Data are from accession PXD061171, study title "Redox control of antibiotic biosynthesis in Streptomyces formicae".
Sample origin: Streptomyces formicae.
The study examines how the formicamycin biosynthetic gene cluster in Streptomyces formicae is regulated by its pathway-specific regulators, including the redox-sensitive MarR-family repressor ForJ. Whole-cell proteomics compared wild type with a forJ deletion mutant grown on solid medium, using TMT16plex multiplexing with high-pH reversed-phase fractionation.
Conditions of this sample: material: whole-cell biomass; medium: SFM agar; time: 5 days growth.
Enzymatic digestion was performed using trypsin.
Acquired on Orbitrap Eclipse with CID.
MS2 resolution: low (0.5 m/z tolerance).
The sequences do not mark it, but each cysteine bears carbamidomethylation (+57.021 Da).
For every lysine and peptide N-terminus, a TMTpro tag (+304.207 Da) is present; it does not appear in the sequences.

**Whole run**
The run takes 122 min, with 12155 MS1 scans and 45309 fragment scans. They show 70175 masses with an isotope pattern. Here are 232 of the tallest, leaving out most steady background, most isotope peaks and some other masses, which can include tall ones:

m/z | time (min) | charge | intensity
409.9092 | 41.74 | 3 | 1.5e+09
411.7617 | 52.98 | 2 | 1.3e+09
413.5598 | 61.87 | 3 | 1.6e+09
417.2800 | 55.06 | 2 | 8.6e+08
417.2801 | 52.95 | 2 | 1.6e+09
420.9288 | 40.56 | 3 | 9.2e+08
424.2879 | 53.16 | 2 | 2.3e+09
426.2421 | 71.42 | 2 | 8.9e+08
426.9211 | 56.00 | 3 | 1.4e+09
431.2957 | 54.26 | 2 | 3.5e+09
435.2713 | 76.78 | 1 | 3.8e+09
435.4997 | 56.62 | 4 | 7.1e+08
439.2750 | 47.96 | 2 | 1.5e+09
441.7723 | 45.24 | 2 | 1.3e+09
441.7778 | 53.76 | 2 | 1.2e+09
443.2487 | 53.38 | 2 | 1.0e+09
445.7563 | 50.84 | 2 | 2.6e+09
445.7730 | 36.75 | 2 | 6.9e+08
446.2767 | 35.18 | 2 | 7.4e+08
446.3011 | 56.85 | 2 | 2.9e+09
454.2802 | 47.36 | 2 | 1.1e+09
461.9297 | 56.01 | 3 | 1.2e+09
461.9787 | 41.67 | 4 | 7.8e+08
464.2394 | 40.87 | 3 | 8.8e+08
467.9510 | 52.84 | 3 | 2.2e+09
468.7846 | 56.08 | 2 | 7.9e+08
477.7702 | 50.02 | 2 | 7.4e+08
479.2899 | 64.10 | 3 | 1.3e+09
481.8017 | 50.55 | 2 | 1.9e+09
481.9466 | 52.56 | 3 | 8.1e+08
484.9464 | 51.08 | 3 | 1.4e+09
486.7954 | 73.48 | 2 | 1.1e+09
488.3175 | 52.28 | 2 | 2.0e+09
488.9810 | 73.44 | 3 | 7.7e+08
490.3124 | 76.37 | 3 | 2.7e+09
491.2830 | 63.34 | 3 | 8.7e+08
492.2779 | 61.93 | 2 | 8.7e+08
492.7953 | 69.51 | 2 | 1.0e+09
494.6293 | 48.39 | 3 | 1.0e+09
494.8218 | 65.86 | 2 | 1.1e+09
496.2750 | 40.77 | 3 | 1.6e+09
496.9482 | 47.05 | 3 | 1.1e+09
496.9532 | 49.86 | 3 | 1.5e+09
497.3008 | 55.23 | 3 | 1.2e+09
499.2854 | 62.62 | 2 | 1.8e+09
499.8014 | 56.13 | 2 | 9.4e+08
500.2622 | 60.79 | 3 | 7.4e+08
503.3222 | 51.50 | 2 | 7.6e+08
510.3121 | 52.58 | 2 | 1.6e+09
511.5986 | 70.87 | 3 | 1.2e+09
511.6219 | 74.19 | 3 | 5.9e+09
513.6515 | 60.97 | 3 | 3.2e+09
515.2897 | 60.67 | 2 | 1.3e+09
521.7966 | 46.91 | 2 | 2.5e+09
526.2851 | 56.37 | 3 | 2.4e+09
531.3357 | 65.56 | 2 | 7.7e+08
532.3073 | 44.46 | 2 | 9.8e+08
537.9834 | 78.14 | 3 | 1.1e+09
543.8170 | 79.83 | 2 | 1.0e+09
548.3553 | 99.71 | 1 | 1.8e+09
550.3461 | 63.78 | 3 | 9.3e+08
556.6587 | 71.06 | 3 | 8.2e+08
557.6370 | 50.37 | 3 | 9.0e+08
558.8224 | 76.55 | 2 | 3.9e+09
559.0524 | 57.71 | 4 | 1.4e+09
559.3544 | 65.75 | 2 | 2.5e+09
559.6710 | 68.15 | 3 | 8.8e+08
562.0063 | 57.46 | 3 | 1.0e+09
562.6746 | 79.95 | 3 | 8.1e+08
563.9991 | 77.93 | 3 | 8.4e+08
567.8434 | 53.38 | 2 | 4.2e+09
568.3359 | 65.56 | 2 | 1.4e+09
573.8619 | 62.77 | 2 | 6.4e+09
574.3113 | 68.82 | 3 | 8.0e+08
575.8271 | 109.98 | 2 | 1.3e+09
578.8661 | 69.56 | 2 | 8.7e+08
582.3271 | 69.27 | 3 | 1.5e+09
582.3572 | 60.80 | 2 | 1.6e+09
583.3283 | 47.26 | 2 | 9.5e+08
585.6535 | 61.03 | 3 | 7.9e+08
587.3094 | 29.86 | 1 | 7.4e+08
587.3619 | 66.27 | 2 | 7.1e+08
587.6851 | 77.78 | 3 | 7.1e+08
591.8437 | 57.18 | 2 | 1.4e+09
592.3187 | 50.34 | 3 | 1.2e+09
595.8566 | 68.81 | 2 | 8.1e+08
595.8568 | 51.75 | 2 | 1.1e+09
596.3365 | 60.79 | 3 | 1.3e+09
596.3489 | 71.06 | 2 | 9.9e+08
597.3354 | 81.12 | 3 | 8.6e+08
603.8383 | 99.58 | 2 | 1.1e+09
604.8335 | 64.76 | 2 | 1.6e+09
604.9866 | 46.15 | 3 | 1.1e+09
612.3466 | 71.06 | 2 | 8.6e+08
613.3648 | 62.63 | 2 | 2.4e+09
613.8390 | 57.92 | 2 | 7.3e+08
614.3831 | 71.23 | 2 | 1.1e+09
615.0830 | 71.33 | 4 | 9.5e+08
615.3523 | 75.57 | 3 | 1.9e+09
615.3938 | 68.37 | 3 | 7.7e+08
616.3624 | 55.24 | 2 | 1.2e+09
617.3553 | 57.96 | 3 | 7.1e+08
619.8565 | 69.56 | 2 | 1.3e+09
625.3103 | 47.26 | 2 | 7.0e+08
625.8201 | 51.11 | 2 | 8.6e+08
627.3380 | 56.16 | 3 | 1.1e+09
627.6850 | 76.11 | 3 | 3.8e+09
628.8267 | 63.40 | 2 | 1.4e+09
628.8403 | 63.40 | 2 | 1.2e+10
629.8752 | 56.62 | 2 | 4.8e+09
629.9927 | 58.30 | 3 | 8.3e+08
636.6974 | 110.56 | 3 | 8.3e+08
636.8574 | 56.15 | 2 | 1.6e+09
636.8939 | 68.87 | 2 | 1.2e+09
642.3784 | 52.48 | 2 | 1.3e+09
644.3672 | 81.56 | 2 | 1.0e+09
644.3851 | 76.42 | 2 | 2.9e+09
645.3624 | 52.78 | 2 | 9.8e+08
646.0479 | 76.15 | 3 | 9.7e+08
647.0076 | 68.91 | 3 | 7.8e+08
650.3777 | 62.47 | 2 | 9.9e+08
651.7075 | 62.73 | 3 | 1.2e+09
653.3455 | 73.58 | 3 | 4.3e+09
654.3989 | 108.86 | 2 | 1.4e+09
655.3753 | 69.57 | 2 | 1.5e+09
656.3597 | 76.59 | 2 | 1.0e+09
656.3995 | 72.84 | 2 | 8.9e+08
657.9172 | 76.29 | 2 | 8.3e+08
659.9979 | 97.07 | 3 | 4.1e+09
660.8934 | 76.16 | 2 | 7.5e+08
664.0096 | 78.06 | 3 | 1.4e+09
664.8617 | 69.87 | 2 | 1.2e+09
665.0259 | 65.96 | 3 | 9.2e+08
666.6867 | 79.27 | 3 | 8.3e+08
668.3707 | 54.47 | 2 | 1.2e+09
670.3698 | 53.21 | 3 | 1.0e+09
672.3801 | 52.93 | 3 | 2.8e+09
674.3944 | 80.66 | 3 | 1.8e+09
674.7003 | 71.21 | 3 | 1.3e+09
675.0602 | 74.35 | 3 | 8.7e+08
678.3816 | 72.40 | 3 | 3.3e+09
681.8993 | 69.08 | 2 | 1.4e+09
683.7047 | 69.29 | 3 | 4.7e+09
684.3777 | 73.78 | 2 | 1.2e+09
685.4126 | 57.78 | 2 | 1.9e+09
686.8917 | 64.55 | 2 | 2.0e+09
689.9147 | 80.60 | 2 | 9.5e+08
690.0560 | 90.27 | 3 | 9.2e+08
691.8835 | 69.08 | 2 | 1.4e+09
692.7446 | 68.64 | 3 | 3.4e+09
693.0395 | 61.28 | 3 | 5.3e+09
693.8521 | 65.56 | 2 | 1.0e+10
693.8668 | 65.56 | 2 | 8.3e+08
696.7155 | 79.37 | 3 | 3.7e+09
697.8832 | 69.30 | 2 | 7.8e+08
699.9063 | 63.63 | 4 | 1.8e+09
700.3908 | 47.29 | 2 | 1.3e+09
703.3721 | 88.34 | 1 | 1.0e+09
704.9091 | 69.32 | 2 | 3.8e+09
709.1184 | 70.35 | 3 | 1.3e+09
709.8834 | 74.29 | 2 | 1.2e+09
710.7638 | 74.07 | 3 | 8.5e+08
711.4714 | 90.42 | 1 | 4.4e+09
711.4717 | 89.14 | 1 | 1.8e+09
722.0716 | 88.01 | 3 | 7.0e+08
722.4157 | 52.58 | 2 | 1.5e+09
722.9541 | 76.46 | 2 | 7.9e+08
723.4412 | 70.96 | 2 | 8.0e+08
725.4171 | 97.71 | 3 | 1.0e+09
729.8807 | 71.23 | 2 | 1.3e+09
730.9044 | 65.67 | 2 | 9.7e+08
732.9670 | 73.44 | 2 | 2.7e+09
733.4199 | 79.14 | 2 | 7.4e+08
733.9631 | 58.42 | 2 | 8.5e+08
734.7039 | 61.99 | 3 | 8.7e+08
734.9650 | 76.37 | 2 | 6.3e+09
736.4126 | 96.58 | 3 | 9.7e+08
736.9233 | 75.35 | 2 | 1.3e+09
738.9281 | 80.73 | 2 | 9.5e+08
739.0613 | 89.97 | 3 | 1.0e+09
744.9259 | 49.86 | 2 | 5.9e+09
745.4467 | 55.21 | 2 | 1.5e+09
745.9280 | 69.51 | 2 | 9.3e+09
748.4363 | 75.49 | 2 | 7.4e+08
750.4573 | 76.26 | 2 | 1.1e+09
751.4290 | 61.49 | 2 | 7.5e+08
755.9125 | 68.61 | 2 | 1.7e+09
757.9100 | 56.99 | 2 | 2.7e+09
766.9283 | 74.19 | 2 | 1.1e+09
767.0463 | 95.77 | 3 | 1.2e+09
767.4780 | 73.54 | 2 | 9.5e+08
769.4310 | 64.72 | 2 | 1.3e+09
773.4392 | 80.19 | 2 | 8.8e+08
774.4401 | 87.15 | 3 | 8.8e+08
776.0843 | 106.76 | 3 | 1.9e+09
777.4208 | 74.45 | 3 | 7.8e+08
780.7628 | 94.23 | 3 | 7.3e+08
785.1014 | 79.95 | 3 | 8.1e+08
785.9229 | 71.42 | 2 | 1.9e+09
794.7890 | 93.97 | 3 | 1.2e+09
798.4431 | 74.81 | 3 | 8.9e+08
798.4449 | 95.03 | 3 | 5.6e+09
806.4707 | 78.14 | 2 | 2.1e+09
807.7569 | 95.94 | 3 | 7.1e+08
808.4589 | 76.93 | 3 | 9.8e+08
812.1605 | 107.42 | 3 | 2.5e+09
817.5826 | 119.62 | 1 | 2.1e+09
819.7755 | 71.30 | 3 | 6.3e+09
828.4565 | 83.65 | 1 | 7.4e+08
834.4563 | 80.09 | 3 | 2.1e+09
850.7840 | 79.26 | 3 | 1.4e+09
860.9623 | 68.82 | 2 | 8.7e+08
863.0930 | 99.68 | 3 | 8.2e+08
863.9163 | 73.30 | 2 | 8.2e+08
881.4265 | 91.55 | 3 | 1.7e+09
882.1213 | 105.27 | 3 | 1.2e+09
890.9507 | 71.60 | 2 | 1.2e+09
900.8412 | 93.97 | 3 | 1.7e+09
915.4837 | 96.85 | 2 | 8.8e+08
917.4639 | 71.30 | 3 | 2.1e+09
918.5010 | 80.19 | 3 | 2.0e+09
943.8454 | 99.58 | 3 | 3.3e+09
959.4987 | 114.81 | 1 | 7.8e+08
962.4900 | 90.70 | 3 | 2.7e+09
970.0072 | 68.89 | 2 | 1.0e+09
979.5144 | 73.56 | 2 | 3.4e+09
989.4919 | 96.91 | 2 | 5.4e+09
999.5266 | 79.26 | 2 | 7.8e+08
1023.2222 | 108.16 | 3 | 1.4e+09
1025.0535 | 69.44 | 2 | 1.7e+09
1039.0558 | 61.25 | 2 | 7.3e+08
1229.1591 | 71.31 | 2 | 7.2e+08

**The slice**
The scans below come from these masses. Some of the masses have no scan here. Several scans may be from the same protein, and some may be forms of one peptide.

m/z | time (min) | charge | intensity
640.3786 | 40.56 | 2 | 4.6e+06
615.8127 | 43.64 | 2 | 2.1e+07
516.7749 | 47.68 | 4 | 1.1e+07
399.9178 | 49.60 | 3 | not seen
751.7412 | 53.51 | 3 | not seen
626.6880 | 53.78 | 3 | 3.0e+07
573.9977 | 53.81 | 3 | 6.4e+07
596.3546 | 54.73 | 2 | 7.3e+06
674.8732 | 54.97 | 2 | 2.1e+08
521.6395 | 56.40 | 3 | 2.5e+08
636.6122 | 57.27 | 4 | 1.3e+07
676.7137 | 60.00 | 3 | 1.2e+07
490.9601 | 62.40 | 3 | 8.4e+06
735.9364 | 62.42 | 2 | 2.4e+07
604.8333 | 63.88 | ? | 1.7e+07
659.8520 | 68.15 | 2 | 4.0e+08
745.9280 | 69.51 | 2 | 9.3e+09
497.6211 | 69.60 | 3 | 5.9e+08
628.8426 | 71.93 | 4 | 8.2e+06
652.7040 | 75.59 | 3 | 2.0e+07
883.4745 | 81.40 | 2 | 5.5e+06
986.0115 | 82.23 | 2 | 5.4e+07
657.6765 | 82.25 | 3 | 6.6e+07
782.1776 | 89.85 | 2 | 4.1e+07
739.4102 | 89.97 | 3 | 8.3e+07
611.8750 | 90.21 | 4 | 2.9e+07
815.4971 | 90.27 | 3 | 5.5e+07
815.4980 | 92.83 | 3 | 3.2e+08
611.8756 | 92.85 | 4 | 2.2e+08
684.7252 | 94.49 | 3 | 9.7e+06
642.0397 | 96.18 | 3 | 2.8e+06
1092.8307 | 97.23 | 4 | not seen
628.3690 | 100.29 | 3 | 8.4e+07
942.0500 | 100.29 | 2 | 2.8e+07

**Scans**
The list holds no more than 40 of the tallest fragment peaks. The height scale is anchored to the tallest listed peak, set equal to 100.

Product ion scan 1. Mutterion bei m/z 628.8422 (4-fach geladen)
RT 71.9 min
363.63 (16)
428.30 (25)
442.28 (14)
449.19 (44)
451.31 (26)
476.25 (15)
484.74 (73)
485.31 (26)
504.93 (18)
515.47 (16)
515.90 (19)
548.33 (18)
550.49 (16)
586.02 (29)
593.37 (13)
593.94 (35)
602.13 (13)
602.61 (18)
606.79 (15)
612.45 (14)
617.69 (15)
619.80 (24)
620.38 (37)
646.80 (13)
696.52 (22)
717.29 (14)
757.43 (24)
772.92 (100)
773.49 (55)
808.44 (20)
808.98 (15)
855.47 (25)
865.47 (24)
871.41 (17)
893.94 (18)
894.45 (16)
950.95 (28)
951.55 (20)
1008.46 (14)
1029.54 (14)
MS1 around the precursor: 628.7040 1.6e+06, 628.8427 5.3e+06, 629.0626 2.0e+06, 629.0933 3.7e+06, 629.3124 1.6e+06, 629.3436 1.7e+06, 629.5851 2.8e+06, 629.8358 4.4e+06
Ion assignments: 757.43 y6, 871.41 y7, 1008.46 y8, 504.93 y8^2+, 772.92 y14^2+, 515.90 y14^3+, 808.44 y15^2+, 865.47 y16^2+, 893.94 y17^2+, 950.95 y18^2+, 442.28 b1, 612.45 b3, 363.63 b4^2+, 449.19 b6^2+, 484.74 b7^2+, 646.80 b11^2+, 696.52 b12^2+
Call: HGLNGNAPAVGVIHNPWEGLR
Chance of being right: 0.99
Other possibilities: none
From: Putative secreted protein (KY5_4328c, A0A291QCW4)

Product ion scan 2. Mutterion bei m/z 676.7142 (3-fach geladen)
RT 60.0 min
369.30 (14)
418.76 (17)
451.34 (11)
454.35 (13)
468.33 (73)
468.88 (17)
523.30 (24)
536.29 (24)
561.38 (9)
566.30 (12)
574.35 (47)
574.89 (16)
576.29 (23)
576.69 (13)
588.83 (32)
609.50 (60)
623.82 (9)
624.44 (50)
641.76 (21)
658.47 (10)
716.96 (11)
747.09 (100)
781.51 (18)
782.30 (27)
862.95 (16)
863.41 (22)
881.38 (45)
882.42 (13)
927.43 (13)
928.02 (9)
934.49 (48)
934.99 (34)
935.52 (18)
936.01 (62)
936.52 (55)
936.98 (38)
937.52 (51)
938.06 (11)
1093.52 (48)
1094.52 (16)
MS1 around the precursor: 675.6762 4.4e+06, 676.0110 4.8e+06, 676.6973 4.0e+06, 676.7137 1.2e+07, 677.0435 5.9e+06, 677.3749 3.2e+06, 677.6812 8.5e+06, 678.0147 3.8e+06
Ion assignments: 782.30 y6, 881.38 y7, 1093.52 y9, 369.30 b1^2+, 418.76 b2^2+, 468.33 b3^2+, 574.35 b5^2+, 623.82 b6^2+, 716.96 b8^2+, 781.51 b9^2+, 862.95 b10^2+, 927.43 b11^2+, 882.42 y7 isotope, 1094.52 y9 isotope
Call: KVVPDVGEEYER
Chance of being right: 0.99
Other possibilities: none
From: Exodeoxyribonuclease 7 large subunit (xseA, A0A291QFH6)

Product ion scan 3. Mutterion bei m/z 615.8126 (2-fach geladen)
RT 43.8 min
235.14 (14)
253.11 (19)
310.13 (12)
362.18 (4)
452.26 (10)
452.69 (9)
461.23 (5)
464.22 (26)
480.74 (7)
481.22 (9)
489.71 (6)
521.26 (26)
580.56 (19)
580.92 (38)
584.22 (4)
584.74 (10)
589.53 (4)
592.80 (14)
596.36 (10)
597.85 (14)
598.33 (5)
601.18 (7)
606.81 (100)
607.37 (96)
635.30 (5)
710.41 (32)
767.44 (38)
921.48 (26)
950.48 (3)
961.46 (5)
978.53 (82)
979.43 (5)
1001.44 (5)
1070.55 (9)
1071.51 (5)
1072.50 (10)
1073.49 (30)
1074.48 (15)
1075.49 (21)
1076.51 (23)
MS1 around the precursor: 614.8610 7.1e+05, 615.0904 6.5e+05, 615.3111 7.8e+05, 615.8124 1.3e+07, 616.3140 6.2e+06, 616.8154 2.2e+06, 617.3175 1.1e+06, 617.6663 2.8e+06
Ion assignments: 253.11 y2, 310.13 y3, 464.22 y5, 521.26 y6, 635.30 y7, 362.18 b1, 596.36 b3, 710.41 b4, 767.44 b5, 921.48 b7, 978.53 b8, 1075.49 b9, 235.14 y2-H2O, 961.46 b8-NH3, 950.48 a8, 606.81 precursor-H2O^2+, 979.43 b8 isotope
Call: GSFNGPGGPH
Chance of being right: 0.99
Other possibilities: none
From: Peptidase M6-like domain-containing protein (KY5_8028c, A0A291QND1)

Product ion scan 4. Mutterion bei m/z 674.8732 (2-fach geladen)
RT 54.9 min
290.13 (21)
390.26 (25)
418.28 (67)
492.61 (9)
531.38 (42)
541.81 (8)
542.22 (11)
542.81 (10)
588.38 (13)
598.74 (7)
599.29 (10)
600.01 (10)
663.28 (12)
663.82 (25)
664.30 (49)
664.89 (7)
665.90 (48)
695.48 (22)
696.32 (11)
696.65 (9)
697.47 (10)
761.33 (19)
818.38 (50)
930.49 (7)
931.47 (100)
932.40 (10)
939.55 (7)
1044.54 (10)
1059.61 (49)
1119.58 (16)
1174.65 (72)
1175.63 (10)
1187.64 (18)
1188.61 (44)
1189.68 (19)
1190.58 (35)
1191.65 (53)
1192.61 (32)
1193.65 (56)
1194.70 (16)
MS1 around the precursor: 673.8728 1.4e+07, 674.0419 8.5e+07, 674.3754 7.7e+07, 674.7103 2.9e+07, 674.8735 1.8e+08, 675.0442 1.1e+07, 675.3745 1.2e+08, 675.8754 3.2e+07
Ion assignments: 290.13 y2, 664.30 y6, 761.33 y7, 818.38 y8, 931.47 y9, 418.28 b1, 531.38 b2, 588.38 b3, 930.49 b7, 1059.61 b8, 1174.65 b9, 390.26 a1, 665.90 precursor-H2O^2+, 932.40 y9 isotope, 1175.63 b9 isotope
Call: IIGPSSAEDR
Chance of being right: 0.99
Other possibilities: none
From: cysteine desulfurase (KY5_1842c, A0A291Q4Z5)

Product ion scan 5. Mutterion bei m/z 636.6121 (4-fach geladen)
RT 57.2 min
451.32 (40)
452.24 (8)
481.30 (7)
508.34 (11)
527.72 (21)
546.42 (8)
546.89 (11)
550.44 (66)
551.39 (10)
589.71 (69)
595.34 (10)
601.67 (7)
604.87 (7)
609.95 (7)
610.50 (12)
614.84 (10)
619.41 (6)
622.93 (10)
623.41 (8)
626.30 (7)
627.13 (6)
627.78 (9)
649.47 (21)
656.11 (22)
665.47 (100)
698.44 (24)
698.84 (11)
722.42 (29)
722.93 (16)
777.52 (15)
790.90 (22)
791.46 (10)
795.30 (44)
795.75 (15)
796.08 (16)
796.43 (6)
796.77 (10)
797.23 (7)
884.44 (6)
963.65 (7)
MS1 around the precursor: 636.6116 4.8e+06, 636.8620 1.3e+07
Ion assignments: 451.32 y1, 550.44 y2, 649.47 y3, 777.52 y4, 963.65 y6, 508.34 b3^2+, 722.42 b7^2+, 790.90 b8^2+, 546.89 b9^3+, 589.71 b10^3+, 665.47 b12^3+, 452.24 y1 isotope, 551.39 y2 isotope
Call: KYDEVAEHGEQVVK
Chance of being right: 0.99
Other possibilities: none
From: Heparin binding hemagglutinin HbhA (KY5_3754c, A0A291QAW6)

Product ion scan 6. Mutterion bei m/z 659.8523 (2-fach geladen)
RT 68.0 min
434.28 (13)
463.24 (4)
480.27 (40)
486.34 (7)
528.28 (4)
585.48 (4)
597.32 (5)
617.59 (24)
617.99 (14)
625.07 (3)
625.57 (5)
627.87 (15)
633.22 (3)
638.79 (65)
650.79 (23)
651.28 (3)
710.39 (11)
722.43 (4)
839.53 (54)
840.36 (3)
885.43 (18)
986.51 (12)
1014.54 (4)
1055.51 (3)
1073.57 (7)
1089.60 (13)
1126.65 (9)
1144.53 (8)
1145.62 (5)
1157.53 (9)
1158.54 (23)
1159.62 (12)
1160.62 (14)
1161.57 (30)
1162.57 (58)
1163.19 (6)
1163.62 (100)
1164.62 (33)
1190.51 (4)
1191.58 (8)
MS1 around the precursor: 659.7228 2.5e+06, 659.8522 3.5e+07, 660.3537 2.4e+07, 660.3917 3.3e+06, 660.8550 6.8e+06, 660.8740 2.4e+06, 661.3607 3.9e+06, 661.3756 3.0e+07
Ion assignments: 480.27 y4, 722.43 y6, 885.43 y7, 434.28 b1, 597.32 b2, 710.39 b3, 839.53 b4, 986.51 b5, 1073.57 b6, 1144.53 b7, 463.24 y4-NH3, 1055.51 b6-H2O, 1126.65 b7-H2O, 650.79 precursor-H2O^2+, 840.36 b4 isotope, 1145.62 b7 isotope
Call: EYLEFSAR
Chance of being right: 0.99
Other possibilities: none
From: 2',3'-cyclic-nucleotide 2'-phosphodiesterase (KY5_1974, A0A291Q5V7)

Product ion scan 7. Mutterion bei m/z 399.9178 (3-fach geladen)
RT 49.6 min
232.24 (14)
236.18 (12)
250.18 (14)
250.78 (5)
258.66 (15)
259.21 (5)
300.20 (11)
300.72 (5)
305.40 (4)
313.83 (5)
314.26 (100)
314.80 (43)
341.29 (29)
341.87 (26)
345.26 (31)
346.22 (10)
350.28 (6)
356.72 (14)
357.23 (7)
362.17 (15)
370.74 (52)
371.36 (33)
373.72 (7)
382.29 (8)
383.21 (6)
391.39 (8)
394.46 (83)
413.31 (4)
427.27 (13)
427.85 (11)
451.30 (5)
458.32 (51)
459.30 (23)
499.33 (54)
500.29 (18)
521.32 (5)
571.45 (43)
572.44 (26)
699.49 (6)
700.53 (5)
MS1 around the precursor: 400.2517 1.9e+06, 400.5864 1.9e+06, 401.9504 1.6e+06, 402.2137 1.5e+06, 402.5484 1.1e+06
Ion assignments: 232.24 y2, 345.26 y3, 458.32 y4, 571.45 y5, 699.49 y6, 350.28 y6^2+, 362.17 b1, 499.33 b2, 250.18 b2^2+, 314.26 b3^2+, 370.74 b4^2+, 427.27 b5^2+, 500.29 b2 isotope
Call: GHQLIIGR
Chance of being right: 0.99
Other possibilities: none
From: Riboflavin biosynthesis protein (J4032_08730, A0ABY3WM13)

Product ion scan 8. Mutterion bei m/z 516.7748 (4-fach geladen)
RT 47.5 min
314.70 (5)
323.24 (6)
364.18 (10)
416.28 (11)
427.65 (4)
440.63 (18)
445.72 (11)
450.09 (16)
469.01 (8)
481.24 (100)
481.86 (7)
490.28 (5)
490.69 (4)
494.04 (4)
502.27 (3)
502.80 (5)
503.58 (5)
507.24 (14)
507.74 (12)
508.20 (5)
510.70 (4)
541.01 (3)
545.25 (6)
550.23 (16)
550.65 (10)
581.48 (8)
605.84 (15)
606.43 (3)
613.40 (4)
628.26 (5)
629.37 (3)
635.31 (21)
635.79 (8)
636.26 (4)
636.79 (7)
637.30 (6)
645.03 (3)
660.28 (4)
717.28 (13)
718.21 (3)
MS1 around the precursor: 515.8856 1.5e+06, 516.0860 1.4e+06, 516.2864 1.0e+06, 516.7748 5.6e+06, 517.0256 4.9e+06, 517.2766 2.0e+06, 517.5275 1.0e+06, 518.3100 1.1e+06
Ion assignments: -
Call: no confident match

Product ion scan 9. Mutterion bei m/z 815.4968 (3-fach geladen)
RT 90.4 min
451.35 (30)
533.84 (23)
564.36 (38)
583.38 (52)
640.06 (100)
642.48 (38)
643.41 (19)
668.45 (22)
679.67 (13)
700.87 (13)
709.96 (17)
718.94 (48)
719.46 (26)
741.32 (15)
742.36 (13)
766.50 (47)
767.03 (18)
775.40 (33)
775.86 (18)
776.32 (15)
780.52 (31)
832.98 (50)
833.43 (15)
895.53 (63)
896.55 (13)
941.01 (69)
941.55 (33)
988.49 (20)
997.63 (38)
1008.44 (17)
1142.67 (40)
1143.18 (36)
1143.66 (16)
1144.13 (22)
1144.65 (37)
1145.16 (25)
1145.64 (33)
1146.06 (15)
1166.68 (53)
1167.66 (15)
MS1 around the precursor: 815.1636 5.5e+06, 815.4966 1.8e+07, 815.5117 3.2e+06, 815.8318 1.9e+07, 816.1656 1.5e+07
Ion assignments: 451.35 y1, 564.36 y2, 780.52 y4, 895.53 y5, 1166.68 y8, 533.84 b4^2+, 583.38 b5^2+, 640.06 b6^2+, 668.45 b7^2+, 718.94 b8^2+, 775.40 b9^2+, 832.98 b10^2+, 941.01 b12^2+, 997.63 b13^2+, 709.96 b8-H2O^2+, 896.55 y5 isotope, 1167.66 y8 isotope
Call: KVTEVLGTLDTDLK
Chance of being right: 0.99
Other possibilities: none
From: Heparin binding hemagglutinin HbhA (KY5_3754c, A0A291QAW6)

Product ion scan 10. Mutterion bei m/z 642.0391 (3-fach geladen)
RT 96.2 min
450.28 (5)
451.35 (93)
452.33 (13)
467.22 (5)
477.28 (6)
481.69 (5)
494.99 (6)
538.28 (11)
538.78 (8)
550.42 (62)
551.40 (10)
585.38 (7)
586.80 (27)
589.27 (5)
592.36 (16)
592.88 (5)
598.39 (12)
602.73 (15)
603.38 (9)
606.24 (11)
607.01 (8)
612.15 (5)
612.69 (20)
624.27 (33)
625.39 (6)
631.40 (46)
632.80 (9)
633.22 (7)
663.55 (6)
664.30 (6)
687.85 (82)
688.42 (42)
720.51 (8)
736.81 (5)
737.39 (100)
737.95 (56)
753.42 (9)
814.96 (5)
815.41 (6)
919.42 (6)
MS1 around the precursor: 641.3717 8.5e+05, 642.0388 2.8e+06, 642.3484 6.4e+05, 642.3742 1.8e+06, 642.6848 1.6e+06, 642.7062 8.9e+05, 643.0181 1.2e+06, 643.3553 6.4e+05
Ion assignments: 451.35 y1, 550.42 y2, 663.55 y3, 720.51 y4, 632.80 y8^2+, 477.28 b2, 538.28 b7^2+, 602.73 b8^2+, 631.40 b9^2+, 687.85 b10^2+, 737.39 b11^2+, 452.33 y1 isotope, 551.40 y2 isotope
Call: TAPSDWLEGLVK
Chance of being right: 0.99
Other possibilities: none
From: Ferritin-like domain-containing protein (KY5_5275, A0A291QFQ9)

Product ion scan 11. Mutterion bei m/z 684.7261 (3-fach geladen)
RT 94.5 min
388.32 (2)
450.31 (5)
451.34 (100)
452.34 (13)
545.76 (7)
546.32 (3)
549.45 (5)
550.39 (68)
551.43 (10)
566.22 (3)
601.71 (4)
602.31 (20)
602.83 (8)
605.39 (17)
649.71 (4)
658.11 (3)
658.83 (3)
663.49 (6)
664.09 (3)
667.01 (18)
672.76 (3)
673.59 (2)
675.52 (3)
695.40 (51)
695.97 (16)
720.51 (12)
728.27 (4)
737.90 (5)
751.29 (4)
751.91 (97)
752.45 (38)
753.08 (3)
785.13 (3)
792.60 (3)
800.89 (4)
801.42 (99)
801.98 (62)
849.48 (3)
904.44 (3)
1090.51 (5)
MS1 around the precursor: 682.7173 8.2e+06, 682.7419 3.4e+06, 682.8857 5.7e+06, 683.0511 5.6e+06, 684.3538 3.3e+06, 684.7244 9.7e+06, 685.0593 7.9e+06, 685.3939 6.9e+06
Against scan 10, this peptide measures about 128.06 Da heavier. Shared peaks include that scan's y1, y2, y3 and y4. Shifted by that mass, divided by the ion's charge: scan 10's b2 to 605.39 (b3 here), b7^2+ to 602.31 (b8^2+ here), b9^2+ to 695.40 (b10^2+ here), b10^2+ to 751.91 (b11^2+ here), b11^2+ to 801.42 (b12^2+ here).
Ion assignments: 451.34 y1, 550.39 y2, 663.49 y3, 720.51 y4, 849.48 y5, 605.39 b3, 904.44 b6, 1090.51 b7, 545.76 b7^2+, 602.31 b8^2+, 695.40 b10^2+, 751.91 b11^2+, 801.42 b12^2+, 667.01 b9^2+ or y9-H2O^2+, 452.34 y1 isotope, 551.43 y2 isotope
Call: QTAPSDWLEGLVK
Chance of being right: 0.99
Other possibilities: none
From: Ferritin-like domain-containing protein (KY5_5275, A0A291QFQ9)

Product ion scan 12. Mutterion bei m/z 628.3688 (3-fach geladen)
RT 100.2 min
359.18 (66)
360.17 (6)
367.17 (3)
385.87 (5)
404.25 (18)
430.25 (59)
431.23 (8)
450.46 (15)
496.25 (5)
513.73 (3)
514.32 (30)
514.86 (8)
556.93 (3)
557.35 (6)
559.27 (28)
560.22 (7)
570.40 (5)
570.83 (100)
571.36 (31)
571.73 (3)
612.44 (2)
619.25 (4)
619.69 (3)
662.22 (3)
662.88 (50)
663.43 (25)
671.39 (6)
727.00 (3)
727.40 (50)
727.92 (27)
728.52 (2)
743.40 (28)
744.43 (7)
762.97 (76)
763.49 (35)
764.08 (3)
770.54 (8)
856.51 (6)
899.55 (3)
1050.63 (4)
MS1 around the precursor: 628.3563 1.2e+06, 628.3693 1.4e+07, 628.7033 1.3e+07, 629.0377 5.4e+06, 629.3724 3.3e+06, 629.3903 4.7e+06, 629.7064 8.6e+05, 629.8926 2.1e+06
Ion assignments: 359.18 y3, 430.25 y4, 559.27 y5, 743.40 y7, 856.51 y8, 557.35 y10^2+, 404.25 b1, 671.39 b4, 770.54 b5, 899.55 b6, 450.46 b6^2+, 514.32 b7^2+, 570.83 b8^2+, 662.88 b10^2+, 727.40 b11^2+, 762.97 b12^2+, 360.17 y3 isotope, 431.23 y4 isotope, 560.22 y5 isotope, 744.43 y7 isotope
Call: VPGIVEQLIAEAPSR
Chance of being right: 0.99
Other possibilities: none
From: Heparin binding hemagglutinin HbhA (KY5_3754c, A0A291QAW6)

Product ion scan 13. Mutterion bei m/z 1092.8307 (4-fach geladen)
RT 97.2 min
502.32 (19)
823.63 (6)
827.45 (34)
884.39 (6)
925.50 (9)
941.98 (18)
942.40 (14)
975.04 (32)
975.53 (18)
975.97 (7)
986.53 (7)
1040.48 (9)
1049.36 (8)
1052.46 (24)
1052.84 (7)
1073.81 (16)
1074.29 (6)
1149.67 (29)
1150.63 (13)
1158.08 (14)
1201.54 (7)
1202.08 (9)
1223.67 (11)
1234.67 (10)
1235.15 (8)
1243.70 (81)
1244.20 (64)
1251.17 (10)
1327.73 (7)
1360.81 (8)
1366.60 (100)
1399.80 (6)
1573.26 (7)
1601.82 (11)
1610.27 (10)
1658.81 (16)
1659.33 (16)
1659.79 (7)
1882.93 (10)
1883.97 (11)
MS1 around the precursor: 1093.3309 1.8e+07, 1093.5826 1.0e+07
Ion assignments: 827.45 y8, 1052.46 y10, 1223.67 y12, 1882.93 y19, 941.98 y19^2+, 1158.08 y20^2+, 1202.08 y21^2+, 1251.17 y22^2+, 1610.27 y28^2+, 986.53 b7, 1149.67 b8, 1243.70 b17^2+, 1327.73 b19^2+, 1399.80 b21^2+, 1573.26 b24^2+, 1658.81 b26^2+, 1234.67 b17-H2O^2+, 1601.82 b25^2+ or b12-H2O, 1150.63 b8 isotope, 1883.97 y19 isotope
Call: GALVLLDYPDEEFTVSKPAGSSLFGNPQPSASNVPR
Chance of being right: 0.90
Other possibilities: none
From: Peptidase M6-like domain-containing protein (KY5_8028c, A0A291QND1)

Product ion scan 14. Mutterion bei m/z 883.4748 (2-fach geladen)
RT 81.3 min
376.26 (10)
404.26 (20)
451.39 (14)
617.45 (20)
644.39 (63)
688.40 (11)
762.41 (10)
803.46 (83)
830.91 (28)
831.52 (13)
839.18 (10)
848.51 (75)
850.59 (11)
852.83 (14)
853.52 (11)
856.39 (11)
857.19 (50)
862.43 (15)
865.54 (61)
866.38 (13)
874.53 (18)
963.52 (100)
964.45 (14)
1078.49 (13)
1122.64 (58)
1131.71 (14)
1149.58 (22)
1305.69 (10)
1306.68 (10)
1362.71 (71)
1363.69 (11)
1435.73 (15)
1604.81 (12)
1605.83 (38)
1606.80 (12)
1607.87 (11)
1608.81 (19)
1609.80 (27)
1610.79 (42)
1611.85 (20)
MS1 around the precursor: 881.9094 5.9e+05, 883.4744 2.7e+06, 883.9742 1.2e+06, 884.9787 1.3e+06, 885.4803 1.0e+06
Ion assignments: 644.39 y6, 963.52 y9, 1078.49 y10, 1149.58 y11, 1305.69 y13, 1362.71 y14, 404.26 b1, 617.45 b4, 688.40 b5, 803.46 b6, 1122.64 b9, 1306.68 b11, 1435.73 b12, 376.26 a1, 874.53 precursor-H2O^2+, 964.45 y9 isotope, 1363.69 y14 isotope
Call: VGGVADGFDLAEVGR
Chance of being right: 0.99
Other possibilities: none
From: Ferritin-like domain-containing protein (KY5_5275, A0A291QFQ9)

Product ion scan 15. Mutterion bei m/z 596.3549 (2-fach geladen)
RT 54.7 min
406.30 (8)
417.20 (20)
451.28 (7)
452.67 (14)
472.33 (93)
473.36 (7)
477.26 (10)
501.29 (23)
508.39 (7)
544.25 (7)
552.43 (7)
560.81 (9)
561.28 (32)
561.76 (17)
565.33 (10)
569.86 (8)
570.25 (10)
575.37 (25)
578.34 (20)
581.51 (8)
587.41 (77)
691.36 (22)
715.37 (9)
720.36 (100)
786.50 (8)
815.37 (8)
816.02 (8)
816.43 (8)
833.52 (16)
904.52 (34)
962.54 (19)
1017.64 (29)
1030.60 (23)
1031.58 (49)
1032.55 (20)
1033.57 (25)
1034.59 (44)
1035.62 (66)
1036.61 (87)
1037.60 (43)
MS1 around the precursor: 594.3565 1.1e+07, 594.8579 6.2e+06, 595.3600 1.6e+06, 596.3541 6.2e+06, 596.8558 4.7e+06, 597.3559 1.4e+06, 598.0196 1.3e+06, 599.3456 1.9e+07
Ion assignments: 472.33 y4, 715.37 y6, 786.50 y7, 406.30 b1, 477.26 b2, 720.36 b4, 833.52 b5, 904.52 b6, 1017.64 b7, 570.25 y5-NH3, 815.37 b5-H2O, 816.43 b5-NH3, 473.36 y4 isotope
Call: TAQDLALR
Chance of being right: 0.99
Other possibilities: none
From: Heparin binding hemagglutinin HbhA (KY5_3754c, A0A291QAW6)

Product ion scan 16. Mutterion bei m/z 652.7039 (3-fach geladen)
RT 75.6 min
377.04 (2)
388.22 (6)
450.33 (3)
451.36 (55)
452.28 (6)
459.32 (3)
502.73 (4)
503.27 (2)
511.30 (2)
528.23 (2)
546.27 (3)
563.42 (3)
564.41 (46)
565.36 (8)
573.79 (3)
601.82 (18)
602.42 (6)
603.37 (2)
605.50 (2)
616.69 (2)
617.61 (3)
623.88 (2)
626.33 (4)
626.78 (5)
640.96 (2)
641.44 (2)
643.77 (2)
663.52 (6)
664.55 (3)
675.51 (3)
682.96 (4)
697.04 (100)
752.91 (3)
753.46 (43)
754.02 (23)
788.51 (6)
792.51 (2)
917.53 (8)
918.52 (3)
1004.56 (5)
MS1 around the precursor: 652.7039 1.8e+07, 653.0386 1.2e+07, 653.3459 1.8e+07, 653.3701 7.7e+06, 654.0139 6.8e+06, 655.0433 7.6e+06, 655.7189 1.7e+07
Ion assignments: 451.36 y1, 564.41 y2, 663.52 y3, 792.51 y4, 641.44 y8^2+, 675.51 b3, 788.51 b4, 917.53 b5, 459.32 b5^2+, 1004.56 b6, 697.04 b9^2+, 753.46 b10^2+, 450.33 b5-H2O^2+, 573.79 b7-H2O^2+, 452.28 y1 isotope, 565.36 y2 isotope, 664.55 y3 isotope, 918.52 b5 isotope
Call: QELLESCEVLK
Chance of being right: 0.99
Other possibilities: none
From: N-acetyl-1-D-myo-inosityl-2-amino-2-deoxy-alpha-D-glucopyranoside deacetylase MshB (KY5_4298c, A0A291QCS7)

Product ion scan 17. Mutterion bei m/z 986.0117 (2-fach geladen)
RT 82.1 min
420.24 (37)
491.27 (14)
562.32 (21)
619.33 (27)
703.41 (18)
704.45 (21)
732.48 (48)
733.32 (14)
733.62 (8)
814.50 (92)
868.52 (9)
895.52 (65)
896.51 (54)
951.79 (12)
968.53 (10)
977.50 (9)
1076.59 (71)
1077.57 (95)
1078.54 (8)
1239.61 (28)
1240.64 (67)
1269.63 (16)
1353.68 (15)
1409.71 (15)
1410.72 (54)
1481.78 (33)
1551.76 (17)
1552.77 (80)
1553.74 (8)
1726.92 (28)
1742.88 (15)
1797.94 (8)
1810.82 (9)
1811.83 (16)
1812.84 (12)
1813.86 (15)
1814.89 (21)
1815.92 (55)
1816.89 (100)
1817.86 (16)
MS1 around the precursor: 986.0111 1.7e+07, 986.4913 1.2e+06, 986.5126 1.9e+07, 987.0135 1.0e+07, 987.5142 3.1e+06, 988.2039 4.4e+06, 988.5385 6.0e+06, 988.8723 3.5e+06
Ion assignments: 703.41 y6, 1076.59 y9, 1239.61 y10, 1409.71 y12, 1551.76 y14, 420.24 b1, 491.27 b2, 562.32 b3, 619.33 b4, 732.48 b5, 895.52 b6, 704.45 a5, 733.32 b5 isotope
Call: DAAGLYPFENTLEAR
Chance of being right: 0.99
Other possibilities: none
From: 2',3'-cyclic-nucleotide 2'-phosphodiesterase (KY5_1974, A0A291Q5V7)

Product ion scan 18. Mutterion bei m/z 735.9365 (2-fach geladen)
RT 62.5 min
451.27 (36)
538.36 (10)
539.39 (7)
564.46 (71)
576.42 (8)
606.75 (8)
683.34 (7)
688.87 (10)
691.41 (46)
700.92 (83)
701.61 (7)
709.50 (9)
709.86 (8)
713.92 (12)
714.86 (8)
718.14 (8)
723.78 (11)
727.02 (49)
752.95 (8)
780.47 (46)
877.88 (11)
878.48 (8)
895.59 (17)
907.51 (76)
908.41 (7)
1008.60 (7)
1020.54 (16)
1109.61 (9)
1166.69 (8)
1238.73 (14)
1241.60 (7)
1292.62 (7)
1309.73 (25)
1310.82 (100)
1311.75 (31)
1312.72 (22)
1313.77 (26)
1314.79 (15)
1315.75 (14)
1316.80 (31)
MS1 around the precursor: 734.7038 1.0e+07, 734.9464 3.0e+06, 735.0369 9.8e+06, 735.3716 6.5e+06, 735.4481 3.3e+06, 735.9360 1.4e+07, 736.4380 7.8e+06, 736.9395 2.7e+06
Relative to scan 9, this peptide measures about 973.61 Da lighter. Recurring here: that scan's y1, y2, y4 and y5.
Ion assignments: 451.27 y1, 564.46 y2, 780.47 y4, 895.59 y5, 1008.60 y6, 1109.61 y7, 576.42 b3, 691.41 b4, 907.51 b6, 1020.54 b7, 878.48 y5-NH3, 727.02 precursor-H2O^2+, 908.41 b6 isotope
Call: GTLDTDLK
Chance of being right: 0.99
Other possibilities: none
From: Heparin binding hemagglutinin HbhA (KY5_3754c, A0A291QAW6)

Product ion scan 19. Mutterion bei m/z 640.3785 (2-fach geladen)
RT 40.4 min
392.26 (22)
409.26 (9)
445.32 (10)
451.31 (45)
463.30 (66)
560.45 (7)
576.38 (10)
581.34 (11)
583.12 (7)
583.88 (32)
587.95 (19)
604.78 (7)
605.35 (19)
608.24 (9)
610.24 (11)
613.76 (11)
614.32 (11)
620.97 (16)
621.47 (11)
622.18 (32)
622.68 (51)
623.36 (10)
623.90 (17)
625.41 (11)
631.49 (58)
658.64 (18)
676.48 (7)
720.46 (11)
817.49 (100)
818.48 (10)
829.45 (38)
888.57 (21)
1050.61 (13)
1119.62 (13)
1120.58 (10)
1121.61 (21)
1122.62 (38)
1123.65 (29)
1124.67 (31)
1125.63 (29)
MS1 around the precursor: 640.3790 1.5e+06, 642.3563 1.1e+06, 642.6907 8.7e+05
Ion assignments: 451.31 y1, 623.36 y3, 720.46 y4, 817.49 y5, 409.26 y5^2+, 888.57 y6, 392.26 b1, 463.30 b2, 560.45 b3, 829.45 b6, 605.35 y3-H2O, 445.32 b2-H2O, 631.49 precursor-H2O^2+, 818.48 y5 isotope
Call: SAPPGDK
Chance of being right: 0.99
Other possibilities: none
From: Peptidase M6-like domain-containing protein (KY5_8028c, A0A291QND1)

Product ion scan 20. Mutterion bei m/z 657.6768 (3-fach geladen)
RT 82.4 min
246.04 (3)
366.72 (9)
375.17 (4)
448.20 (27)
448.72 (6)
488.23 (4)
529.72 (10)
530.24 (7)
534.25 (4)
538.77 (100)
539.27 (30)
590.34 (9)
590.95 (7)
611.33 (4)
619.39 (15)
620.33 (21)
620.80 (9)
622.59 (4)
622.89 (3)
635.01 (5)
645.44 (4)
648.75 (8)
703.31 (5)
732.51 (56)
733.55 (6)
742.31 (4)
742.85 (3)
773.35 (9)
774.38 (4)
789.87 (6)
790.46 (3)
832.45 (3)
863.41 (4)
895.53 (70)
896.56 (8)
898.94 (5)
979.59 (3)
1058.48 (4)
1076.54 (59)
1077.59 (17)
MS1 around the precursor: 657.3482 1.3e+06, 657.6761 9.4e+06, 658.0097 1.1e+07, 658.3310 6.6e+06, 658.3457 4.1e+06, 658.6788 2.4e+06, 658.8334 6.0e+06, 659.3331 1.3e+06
The same neutral mass as scan 17, at another charge and at about the same time. Recurring here: that scan's b4, b5, b6, y6 and y9.
Ion assignments: 375.17 y3, 488.23 y4, 703.31 y6, 832.45 y7, 979.59 y8, 1076.54 y9, 538.77 y9^2+, 620.33 y10^2+, 619.39 b4, 732.51 b5, 366.72 b5^2+, 895.53 b6, 448.20 b6^2+, 635.01 b9^2+, 863.41 b13^2+, 898.94 b14^2+, 529.72 y9-H2O^2+, 611.33 y10-H2O^2+, 896.56 b6 isotope, 1077.59 y9 isotope
Call: DAAGLYPFENTLEAR
Chance of being right: 0.99
Other possibilities: none
From: 2',3'-cyclic-nucleotide 2'-phosphodiesterase (KY5_1974, A0A291Q5V7)

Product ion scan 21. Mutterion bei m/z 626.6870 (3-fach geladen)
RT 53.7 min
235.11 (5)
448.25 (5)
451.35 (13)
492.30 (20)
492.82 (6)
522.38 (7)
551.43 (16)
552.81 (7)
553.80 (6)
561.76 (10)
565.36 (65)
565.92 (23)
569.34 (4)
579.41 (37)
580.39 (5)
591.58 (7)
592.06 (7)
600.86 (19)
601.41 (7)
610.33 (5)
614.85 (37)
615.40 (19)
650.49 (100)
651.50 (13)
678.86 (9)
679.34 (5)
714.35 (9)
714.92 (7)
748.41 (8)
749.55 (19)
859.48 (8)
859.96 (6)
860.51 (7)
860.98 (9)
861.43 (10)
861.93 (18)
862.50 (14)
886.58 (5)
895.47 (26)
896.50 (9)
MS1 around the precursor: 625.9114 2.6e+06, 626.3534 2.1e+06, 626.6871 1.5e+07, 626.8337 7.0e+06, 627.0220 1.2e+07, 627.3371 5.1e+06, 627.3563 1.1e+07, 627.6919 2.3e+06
Ion assignments: 451.35 y1, 522.38 y2, 579.41 y3, 650.49 y4, 749.55 y5, 886.58 y6, 565.92 y8^2+, 748.41 b6, 895.47 b7, 448.25 b7^2+, 565.36 b9^2+, 614.85 b10^2+, 678.86 b12^2+, 714.35 b13^2+, 492.30 a3 or y7^2+, 580.39 y3 isotope, 896.50 b7 isotope
Call: ASGGGNFPHVAGAK
Chance of being right: 0.99
Other possibilities: none
From: 2',3'-cyclic-nucleotide 2'-phosphodiesterase (KY5_1974, A0A291Q5V7)

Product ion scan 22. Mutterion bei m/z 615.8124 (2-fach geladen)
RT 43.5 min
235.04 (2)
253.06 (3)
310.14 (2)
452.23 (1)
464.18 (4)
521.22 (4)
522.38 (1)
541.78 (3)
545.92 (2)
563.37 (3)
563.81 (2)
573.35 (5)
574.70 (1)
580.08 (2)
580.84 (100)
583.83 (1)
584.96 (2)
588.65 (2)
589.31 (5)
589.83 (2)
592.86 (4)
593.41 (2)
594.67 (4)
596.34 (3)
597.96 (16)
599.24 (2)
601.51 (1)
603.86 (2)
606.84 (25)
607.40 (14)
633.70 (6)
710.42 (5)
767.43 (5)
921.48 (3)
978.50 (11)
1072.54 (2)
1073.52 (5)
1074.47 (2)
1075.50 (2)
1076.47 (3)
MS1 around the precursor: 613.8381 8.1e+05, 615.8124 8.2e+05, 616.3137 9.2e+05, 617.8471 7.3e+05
Same precursor as scan 3 and at about the same time. The peaks in common include that scan's b5, b7, b8, b9, y2, y3, y5 and y6.
Ion assignments: 253.06 y2, 310.14 y3, 464.18 y5, 521.22 y6, 596.34 b3, 710.42 b4, 767.43 b5, 921.48 b7, 978.50 b8, 1075.50 b9, 606.84 precursor-H2O^2+, 522.38 y6 isotope
Call: GSFNGPGGPH
Chance of being right: 0.99
Other possibilities: none
From: Peptidase M6-like domain-containing protein (KY5_8028c, A0A291QND1)

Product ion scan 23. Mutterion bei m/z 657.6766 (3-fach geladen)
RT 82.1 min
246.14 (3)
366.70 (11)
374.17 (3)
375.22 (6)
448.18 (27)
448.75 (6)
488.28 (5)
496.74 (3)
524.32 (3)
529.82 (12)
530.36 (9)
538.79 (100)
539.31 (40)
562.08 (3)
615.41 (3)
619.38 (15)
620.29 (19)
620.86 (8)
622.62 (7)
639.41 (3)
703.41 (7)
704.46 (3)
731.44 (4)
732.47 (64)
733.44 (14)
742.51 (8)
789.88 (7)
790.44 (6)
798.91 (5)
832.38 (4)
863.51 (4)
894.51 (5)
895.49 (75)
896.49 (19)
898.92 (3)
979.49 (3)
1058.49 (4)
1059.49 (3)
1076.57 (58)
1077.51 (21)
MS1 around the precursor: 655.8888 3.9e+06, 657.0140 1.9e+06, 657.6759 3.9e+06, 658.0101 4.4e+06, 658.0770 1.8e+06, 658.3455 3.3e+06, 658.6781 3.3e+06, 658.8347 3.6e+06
Same precursor as scan 20 and at about the same time. The peaks in common include scan 20's y3, y4, y6, y7, y8, y9, y9^2+ and y10^2+.
Ion assignments: 246.14 y2, 375.22 y3, 488.28 y4, 703.41 y6, 832.38 y7, 979.49 y8, 1076.57 y9, 538.79 y9^2+, 620.29 y10^2+, 619.38 b4, 732.47 b5, 366.70 b5^2+, 895.49 b6, 448.18 b6^2+, 496.74 b7^2+, 742.51 b11^2+, 798.91 b12^2+, 863.51 b13^2+, 898.92 b14^2+, 529.82 y9-H2O^2+, 733.44 b5 isotope, 896.49 b6 isotope, 1077.51 y9 isotope
Call: DAAGLYPFENTLEAR
Chance of being right: 0.99
Other possibilities: none
From: 2',3'-cyclic-nucleotide 2'-phosphodiesterase (KY5_1974, A0A291Q5V7)

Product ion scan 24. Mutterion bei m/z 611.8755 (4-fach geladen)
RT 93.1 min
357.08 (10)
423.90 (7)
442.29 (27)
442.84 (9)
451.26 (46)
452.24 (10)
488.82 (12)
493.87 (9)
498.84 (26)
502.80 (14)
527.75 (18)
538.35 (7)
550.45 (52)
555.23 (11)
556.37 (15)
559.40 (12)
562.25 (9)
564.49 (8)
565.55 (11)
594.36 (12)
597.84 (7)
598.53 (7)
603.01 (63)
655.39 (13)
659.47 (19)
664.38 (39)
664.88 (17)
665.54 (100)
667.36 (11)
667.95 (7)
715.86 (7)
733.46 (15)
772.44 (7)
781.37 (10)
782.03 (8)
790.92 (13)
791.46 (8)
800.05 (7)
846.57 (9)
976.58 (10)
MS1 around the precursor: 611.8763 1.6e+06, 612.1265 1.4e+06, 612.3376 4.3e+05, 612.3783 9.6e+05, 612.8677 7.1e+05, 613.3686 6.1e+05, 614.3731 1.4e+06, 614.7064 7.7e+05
Ion assignments: 451.26 y1, 442.29 y2^2+, 498.84 y3^2+, 556.37 y4^2+, 664.38 y6^2+, 800.05 y9^2+, 733.46 b4, 846.57 b5, 423.90 b5^2+, 502.80 b7^2+, 559.40 b8^2+, 667.36 b10^2+, 781.37 b12^2+, 493.87 b7-H2O^2+, 550.45 b8-H2O^2+, 715.86 b11-H2O^2+, 772.44 b12-H2O^2+, 452.24 y1 isotope
Call: VTEVLGTLDTDLKK
Chance of being right: 0.99
Other possibilities: none
From: Heparin binding hemagglutinin HbhA (KY5_3754c, A0A291QAW6)

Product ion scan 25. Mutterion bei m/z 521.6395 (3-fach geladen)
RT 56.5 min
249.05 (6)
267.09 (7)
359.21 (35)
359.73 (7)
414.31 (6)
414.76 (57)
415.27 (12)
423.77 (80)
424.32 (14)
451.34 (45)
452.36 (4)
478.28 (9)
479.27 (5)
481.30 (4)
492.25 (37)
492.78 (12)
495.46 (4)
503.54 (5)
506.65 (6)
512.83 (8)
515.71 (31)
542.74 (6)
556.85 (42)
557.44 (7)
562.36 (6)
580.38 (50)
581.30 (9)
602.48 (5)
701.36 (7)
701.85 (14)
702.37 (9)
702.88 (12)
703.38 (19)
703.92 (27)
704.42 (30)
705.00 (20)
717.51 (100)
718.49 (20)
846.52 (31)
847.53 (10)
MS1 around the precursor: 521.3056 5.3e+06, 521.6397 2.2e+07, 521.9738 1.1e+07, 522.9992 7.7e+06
Ion assignments: 451.34 y1, 580.38 y2, 481.30 y5^2+, 602.48 b3, 359.21 b4^2+, 492.25 b6^2+, 556.85 b7^2+, 562.36 y2-H2O, 503.54 a2, 414.76 b5-H2O^2+ or y4-H2O^2+, 423.77 y4^2+ or b5^2+, 717.51 y3 or b4, 846.52 y4 or b5, 515.71 precursor-H2O^3+, 452.36 y1 isotope, 581.30 y2 isotope
Call: LLADEHEK
Chance of being right: 0.99
Other possibilities: none
From: 2',3'-cyclic-nucleotide 2'-phosphodiesterase (KY5_1974, A0A291Q5V7)

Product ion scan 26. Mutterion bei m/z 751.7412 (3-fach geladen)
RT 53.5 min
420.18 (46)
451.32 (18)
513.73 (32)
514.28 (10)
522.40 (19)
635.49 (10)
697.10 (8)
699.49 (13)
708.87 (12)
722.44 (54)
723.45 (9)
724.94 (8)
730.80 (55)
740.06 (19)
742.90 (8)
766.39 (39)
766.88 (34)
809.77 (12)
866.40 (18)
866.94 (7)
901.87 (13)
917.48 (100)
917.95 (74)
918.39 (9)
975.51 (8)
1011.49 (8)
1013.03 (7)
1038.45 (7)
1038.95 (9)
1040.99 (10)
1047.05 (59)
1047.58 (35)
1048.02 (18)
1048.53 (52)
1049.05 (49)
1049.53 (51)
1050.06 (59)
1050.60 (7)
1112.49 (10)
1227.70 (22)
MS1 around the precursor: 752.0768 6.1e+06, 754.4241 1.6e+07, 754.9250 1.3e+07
Ion assignments: 451.32 y1, 522.40 y2, 635.49 y3, 722.44 y4, 1227.70 y8, 917.48 y13^2+, 420.18 b1, 513.73 b6^2+, 708.87 b9^2+, 766.39 b10^2+, 809.77 b11^2+, 866.40 b12^2+, 901.87 b13^2+, 723.45 y4 isotope
Call: DTRPHDIYNDSLAK
Chance of being right: 0.99
Other possibilities: none
From: Amino acid ABC transporter substrate-binding protein (KY5_4971, A0A291QE60)

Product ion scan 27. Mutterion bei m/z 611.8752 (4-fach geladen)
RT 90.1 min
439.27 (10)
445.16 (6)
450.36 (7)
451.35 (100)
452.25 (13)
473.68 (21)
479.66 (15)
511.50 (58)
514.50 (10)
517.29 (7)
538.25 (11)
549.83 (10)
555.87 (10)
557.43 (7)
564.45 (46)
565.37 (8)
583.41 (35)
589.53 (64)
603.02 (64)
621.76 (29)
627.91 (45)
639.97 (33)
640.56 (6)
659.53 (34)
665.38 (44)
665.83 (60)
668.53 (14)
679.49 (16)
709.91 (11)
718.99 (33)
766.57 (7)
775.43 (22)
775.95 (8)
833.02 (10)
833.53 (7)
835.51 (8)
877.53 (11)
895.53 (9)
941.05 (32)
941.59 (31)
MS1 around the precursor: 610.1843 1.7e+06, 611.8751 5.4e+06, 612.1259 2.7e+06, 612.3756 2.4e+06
The same neutral mass as scan 9, in a different charge state and at about the same time. Recurring here: that scan's b7^2+, b8^2+, b9^2+, b10^2+, b12^2+, y1, y2 and y5.
Ion assignments: 451.35 y1, 564.45 y2, 679.49 y3, 895.53 y5, 640.56 y9^2+, 583.41 b5^2+, 639.97 b6^2+, 668.53 b7^2+, 718.99 b8^2+, 775.43 b9^2+, 833.02 b10^2+, 941.05 b12^2+, 877.53 y5-H2O, 766.57 b9-H2O^2+, 452.25 y1 isotope, 565.37 y2 isotope
Call: KVTEVLGTLDTDLK
Chance of being right: 0.99
Other possibilities: none
From: Heparin binding hemagglutinin HbhA (KY5_3754c, A0A291QAW6)

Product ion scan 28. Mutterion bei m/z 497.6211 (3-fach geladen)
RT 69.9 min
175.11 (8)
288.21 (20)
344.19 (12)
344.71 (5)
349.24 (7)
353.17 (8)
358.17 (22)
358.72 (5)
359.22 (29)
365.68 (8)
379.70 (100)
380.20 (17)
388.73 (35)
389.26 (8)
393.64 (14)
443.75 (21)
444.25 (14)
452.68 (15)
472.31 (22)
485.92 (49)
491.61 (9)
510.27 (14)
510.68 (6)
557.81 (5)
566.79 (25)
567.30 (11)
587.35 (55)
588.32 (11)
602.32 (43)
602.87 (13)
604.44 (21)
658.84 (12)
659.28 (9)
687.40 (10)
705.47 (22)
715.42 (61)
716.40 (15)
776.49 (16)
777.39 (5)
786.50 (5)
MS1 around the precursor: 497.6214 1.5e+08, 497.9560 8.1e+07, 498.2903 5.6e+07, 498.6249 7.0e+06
Relative to scan 15, this peptide measures about 299.15 Da heavier. Recurring here: that scan's y4, y6 and y7. Shifted by that mass: that scan's b1 to 705.47 (b4 here), b2 to 776.49 (b5 here).
Ion assignments: 175.11 y1, 288.21 y2, 359.22 y3, 472.31 y4, 587.35 y5, 715.42 y6, 358.17 y6^2+, 786.50 y7, 393.64 y7^2+, 604.44 b3, 705.47 b4, 776.49 b5, 388.73 b5^2+, 452.68 b6^2+, 510.27 b7^2+, 566.79 b8^2+, 602.32 b9^2+, 658.84 b10^2+, 349.24 y6-H2O^2+, 687.40 b4-H2O, 379.70 b5-H2O^2+, 557.81 b8-H2O^2+, 491.61 precursor-H2O^3+, 588.32 y5 isotope, 716.40 y6 isotope, 777.39 b5 isotope
Call: LGETAQDLALR
Chance of being right: 0.99
Other possibilities: none
From: Heparin binding hemagglutinin HbhA (KY5_3754c, A0A291QAW6)

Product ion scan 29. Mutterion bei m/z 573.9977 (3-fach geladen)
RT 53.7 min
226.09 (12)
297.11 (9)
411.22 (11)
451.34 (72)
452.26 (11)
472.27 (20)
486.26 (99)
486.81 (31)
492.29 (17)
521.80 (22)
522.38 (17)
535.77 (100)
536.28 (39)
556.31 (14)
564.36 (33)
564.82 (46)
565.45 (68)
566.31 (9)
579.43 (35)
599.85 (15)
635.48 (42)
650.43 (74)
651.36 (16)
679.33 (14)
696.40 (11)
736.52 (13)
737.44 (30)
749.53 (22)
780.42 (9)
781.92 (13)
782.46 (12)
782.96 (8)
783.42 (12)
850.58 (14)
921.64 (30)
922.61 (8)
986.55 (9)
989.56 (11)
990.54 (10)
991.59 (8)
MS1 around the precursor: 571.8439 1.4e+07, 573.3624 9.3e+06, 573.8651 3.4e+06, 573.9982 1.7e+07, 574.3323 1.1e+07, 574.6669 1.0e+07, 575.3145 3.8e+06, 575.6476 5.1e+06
Relative to scan 21, the neutral mass is about 158.07 Da lighter. The two peak together, so the shorter may have broken off the longer in the ion source. Recurring here: that scan's y1, y2, y3, y4 and y5. Shifted by that mass, divided by the ion's charge: scan 21's b7 to 737.44 (b5 here), b9^2+ to 486.26 (b7^2+ here), b10^2+ to 535.77 (b8^2+ here), b12^2+ to 599.85 (b10^2+ here), b13^2+ to 635.48 (b11^2+ here).
Ion assignments: 451.34 y1, 226.09 y1^2+, 522.38 y2, 579.43 y3, 650.43 y4, 749.53 y5, 492.29 y7^2+, 737.44 b5, 486.26 b7^2+, 535.77 b8^2+, 599.85 b10^2+, 635.48 b11^2+, 452.26 y1 isotope
Call: GGGNFPHVAGAK
Chance of being right: 0.99
Other possibilities: none
From: 2',3'-cyclic-nucleotide 2'-phosphodiesterase (KY5_1974, A0A291Q5V7)

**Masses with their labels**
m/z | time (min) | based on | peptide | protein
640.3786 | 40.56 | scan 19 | SAPPGDK | Peptidase M6-like domain-containing protein (A0A291QND1)
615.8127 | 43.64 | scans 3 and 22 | GSFNGPGGPH | Peptidase M6-like domain-containing protein (A0A291QND1)
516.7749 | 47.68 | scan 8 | not assigned | -
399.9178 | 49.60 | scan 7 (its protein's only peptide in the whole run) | GHQLIIGR | Riboflavin biosynthesis protein (A0ABY3WM13) (rests on one peptide)
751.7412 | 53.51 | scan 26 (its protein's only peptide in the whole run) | DTRPHDIYNDSLAK | Amino acid ABC transporter substrate-binding protein (A0A291QE60) (rests on one peptide)
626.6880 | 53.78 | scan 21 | ASGGGNFPHVAGAK | 2',3'-cyclic-nucleotide 2'-phosphodiesterase (A0A291Q5V7)
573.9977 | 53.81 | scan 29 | GGGNFPHVAGAK | 2',3'-cyclic-nucleotide 2'-phosphodiesterase (A0A291Q5V7)
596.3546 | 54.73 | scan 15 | TAQDLALR | Heparin binding hemagglutinin HbhA (A0A291QAW6)
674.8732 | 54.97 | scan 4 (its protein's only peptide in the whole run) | IIGPSSAEDR | cysteine desulfurase (A0A291Q4Z5) (rests on one peptide)
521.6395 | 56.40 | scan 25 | LLADEHEK | 2',3'-cyclic-nucleotide 2'-phosphodiesterase (A0A291Q5V7)
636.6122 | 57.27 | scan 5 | KYDEVAEHGEQVVK | Heparin binding hemagglutinin HbhA (A0A291QAW6)
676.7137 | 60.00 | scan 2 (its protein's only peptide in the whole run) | KVVPDVGEEYER | xseA (rests on one peptide)
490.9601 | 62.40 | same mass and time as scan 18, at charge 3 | GTLDTDLK | Heparin binding hemagglutinin HbhA (A0A291QAW6)
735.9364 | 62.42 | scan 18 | GTLDTDLK | Heparin binding hemagglutinin HbhA (A0A291QAW6)
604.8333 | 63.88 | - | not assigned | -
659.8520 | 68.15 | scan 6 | EYLEFSAR | 2',3'-cyclic-nucleotide 2'-phosphodiesterase (A0A291Q5V7)
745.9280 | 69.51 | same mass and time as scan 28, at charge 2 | LGETAQDLALR | Heparin binding hemagglutinin HbhA (A0A291QAW6)
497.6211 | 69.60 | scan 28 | LGETAQDLALR | Heparin binding hemagglutinin HbhA (A0A291QAW6)
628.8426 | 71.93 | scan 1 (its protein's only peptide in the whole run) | HGLNGNAPAVGVIHNPWEGLR | Putative secreted protein (A0A291QCW4) (rests on one peptide)
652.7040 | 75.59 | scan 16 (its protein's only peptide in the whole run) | QELLESCEVLK | N-acetyl-1-D-myo-inosityl-2-amino-2-deoxy-alpha-D-glucopyranoside deacetylase MshB (A0A291QCS7) (rests on one peptide)
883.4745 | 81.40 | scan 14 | VGGVADGFDLAEVGR | Ferritin-like domain-containing protein (A0A291QFQ9)
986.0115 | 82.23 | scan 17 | DAAGLYPFENTLEAR | 2',3'-cyclic-nucleotide 2'-phosphodiesterase (A0A291Q5V7)
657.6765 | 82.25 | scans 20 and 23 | DAAGLYPFENTLEAR | 2',3'-cyclic-nucleotide 2'-phosphodiesterase (A0A291Q5V7)
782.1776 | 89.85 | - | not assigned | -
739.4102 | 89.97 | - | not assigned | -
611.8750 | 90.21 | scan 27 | KVTEVLGTLDTDLK | Heparin binding hemagglutinin HbhA (A0A291QAW6)
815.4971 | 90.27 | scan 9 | KVTEVLGTLDTDLK | Heparin binding hemagglutinin HbhA (A0A291QAW6)
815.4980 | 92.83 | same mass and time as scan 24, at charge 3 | VTEVLGTLDTDLKK | Heparin binding hemagglutinin HbhA (A0A291QAW6)
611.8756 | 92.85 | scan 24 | VTEVLGTLDTDLKK | Heparin binding hemagglutinin HbhA (A0A291QAW6)
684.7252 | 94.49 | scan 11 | QTAPSDWLEGLVK | Ferritin-like domain-containing protein (A0A291QFQ9)
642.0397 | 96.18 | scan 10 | TAPSDWLEGLVK | Ferritin-like domain-containing protein (A0A291QFQ9)
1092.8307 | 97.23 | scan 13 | GALVLLDYPDEEFTVSKPAGSSLFGNPQPSASNVPR | Peptidase M6-like domain-containing protein (A0A291QND1)
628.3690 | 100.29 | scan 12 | VPGIVEQLIAEAPSR | Heparin binding hemagglutinin HbhA (A0A291QAW6)
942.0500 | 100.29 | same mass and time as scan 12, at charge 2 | VPGIVEQLIAEAPSR | Heparin binding hemagglutinin HbhA (A0A291QAW6)

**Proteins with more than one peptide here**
- Scans 3, 13, 19 and 22: 3 peptides of Peptidase M6-like domain-containing protein (KY5_8028c, A0A291QND1). These scans cover residues 101-136, 350-359 and 414-420 of its 692 residues.
- Scans 5, 9, 12, 15, 18, 24, 27 and 28: 7 peptides of Heparin binding hemagglutinin HbhA (KY5_3754c, A0A291QAW6). These scans cover residues 34-48, 78-103 and 118-131 of its 207 residues.
- Scans 6, 17, 20, 21, 23, 25 and 29: 5 peptides of 2',3'-cyclic-nucleotide 2'-phosphodiesterase (KY5_1974, A0A291Q5V7). These scans cover residues 359-366, 442-456, 465-472 and 544-557 of its 600 residues.
- Scans 10, 11 and 14: 3 peptides of Ferritin-like domain-containing protein (KY5_5275, A0A291QFQ9). These scans cover residues 141-153 and 241-255 of its 275 residues.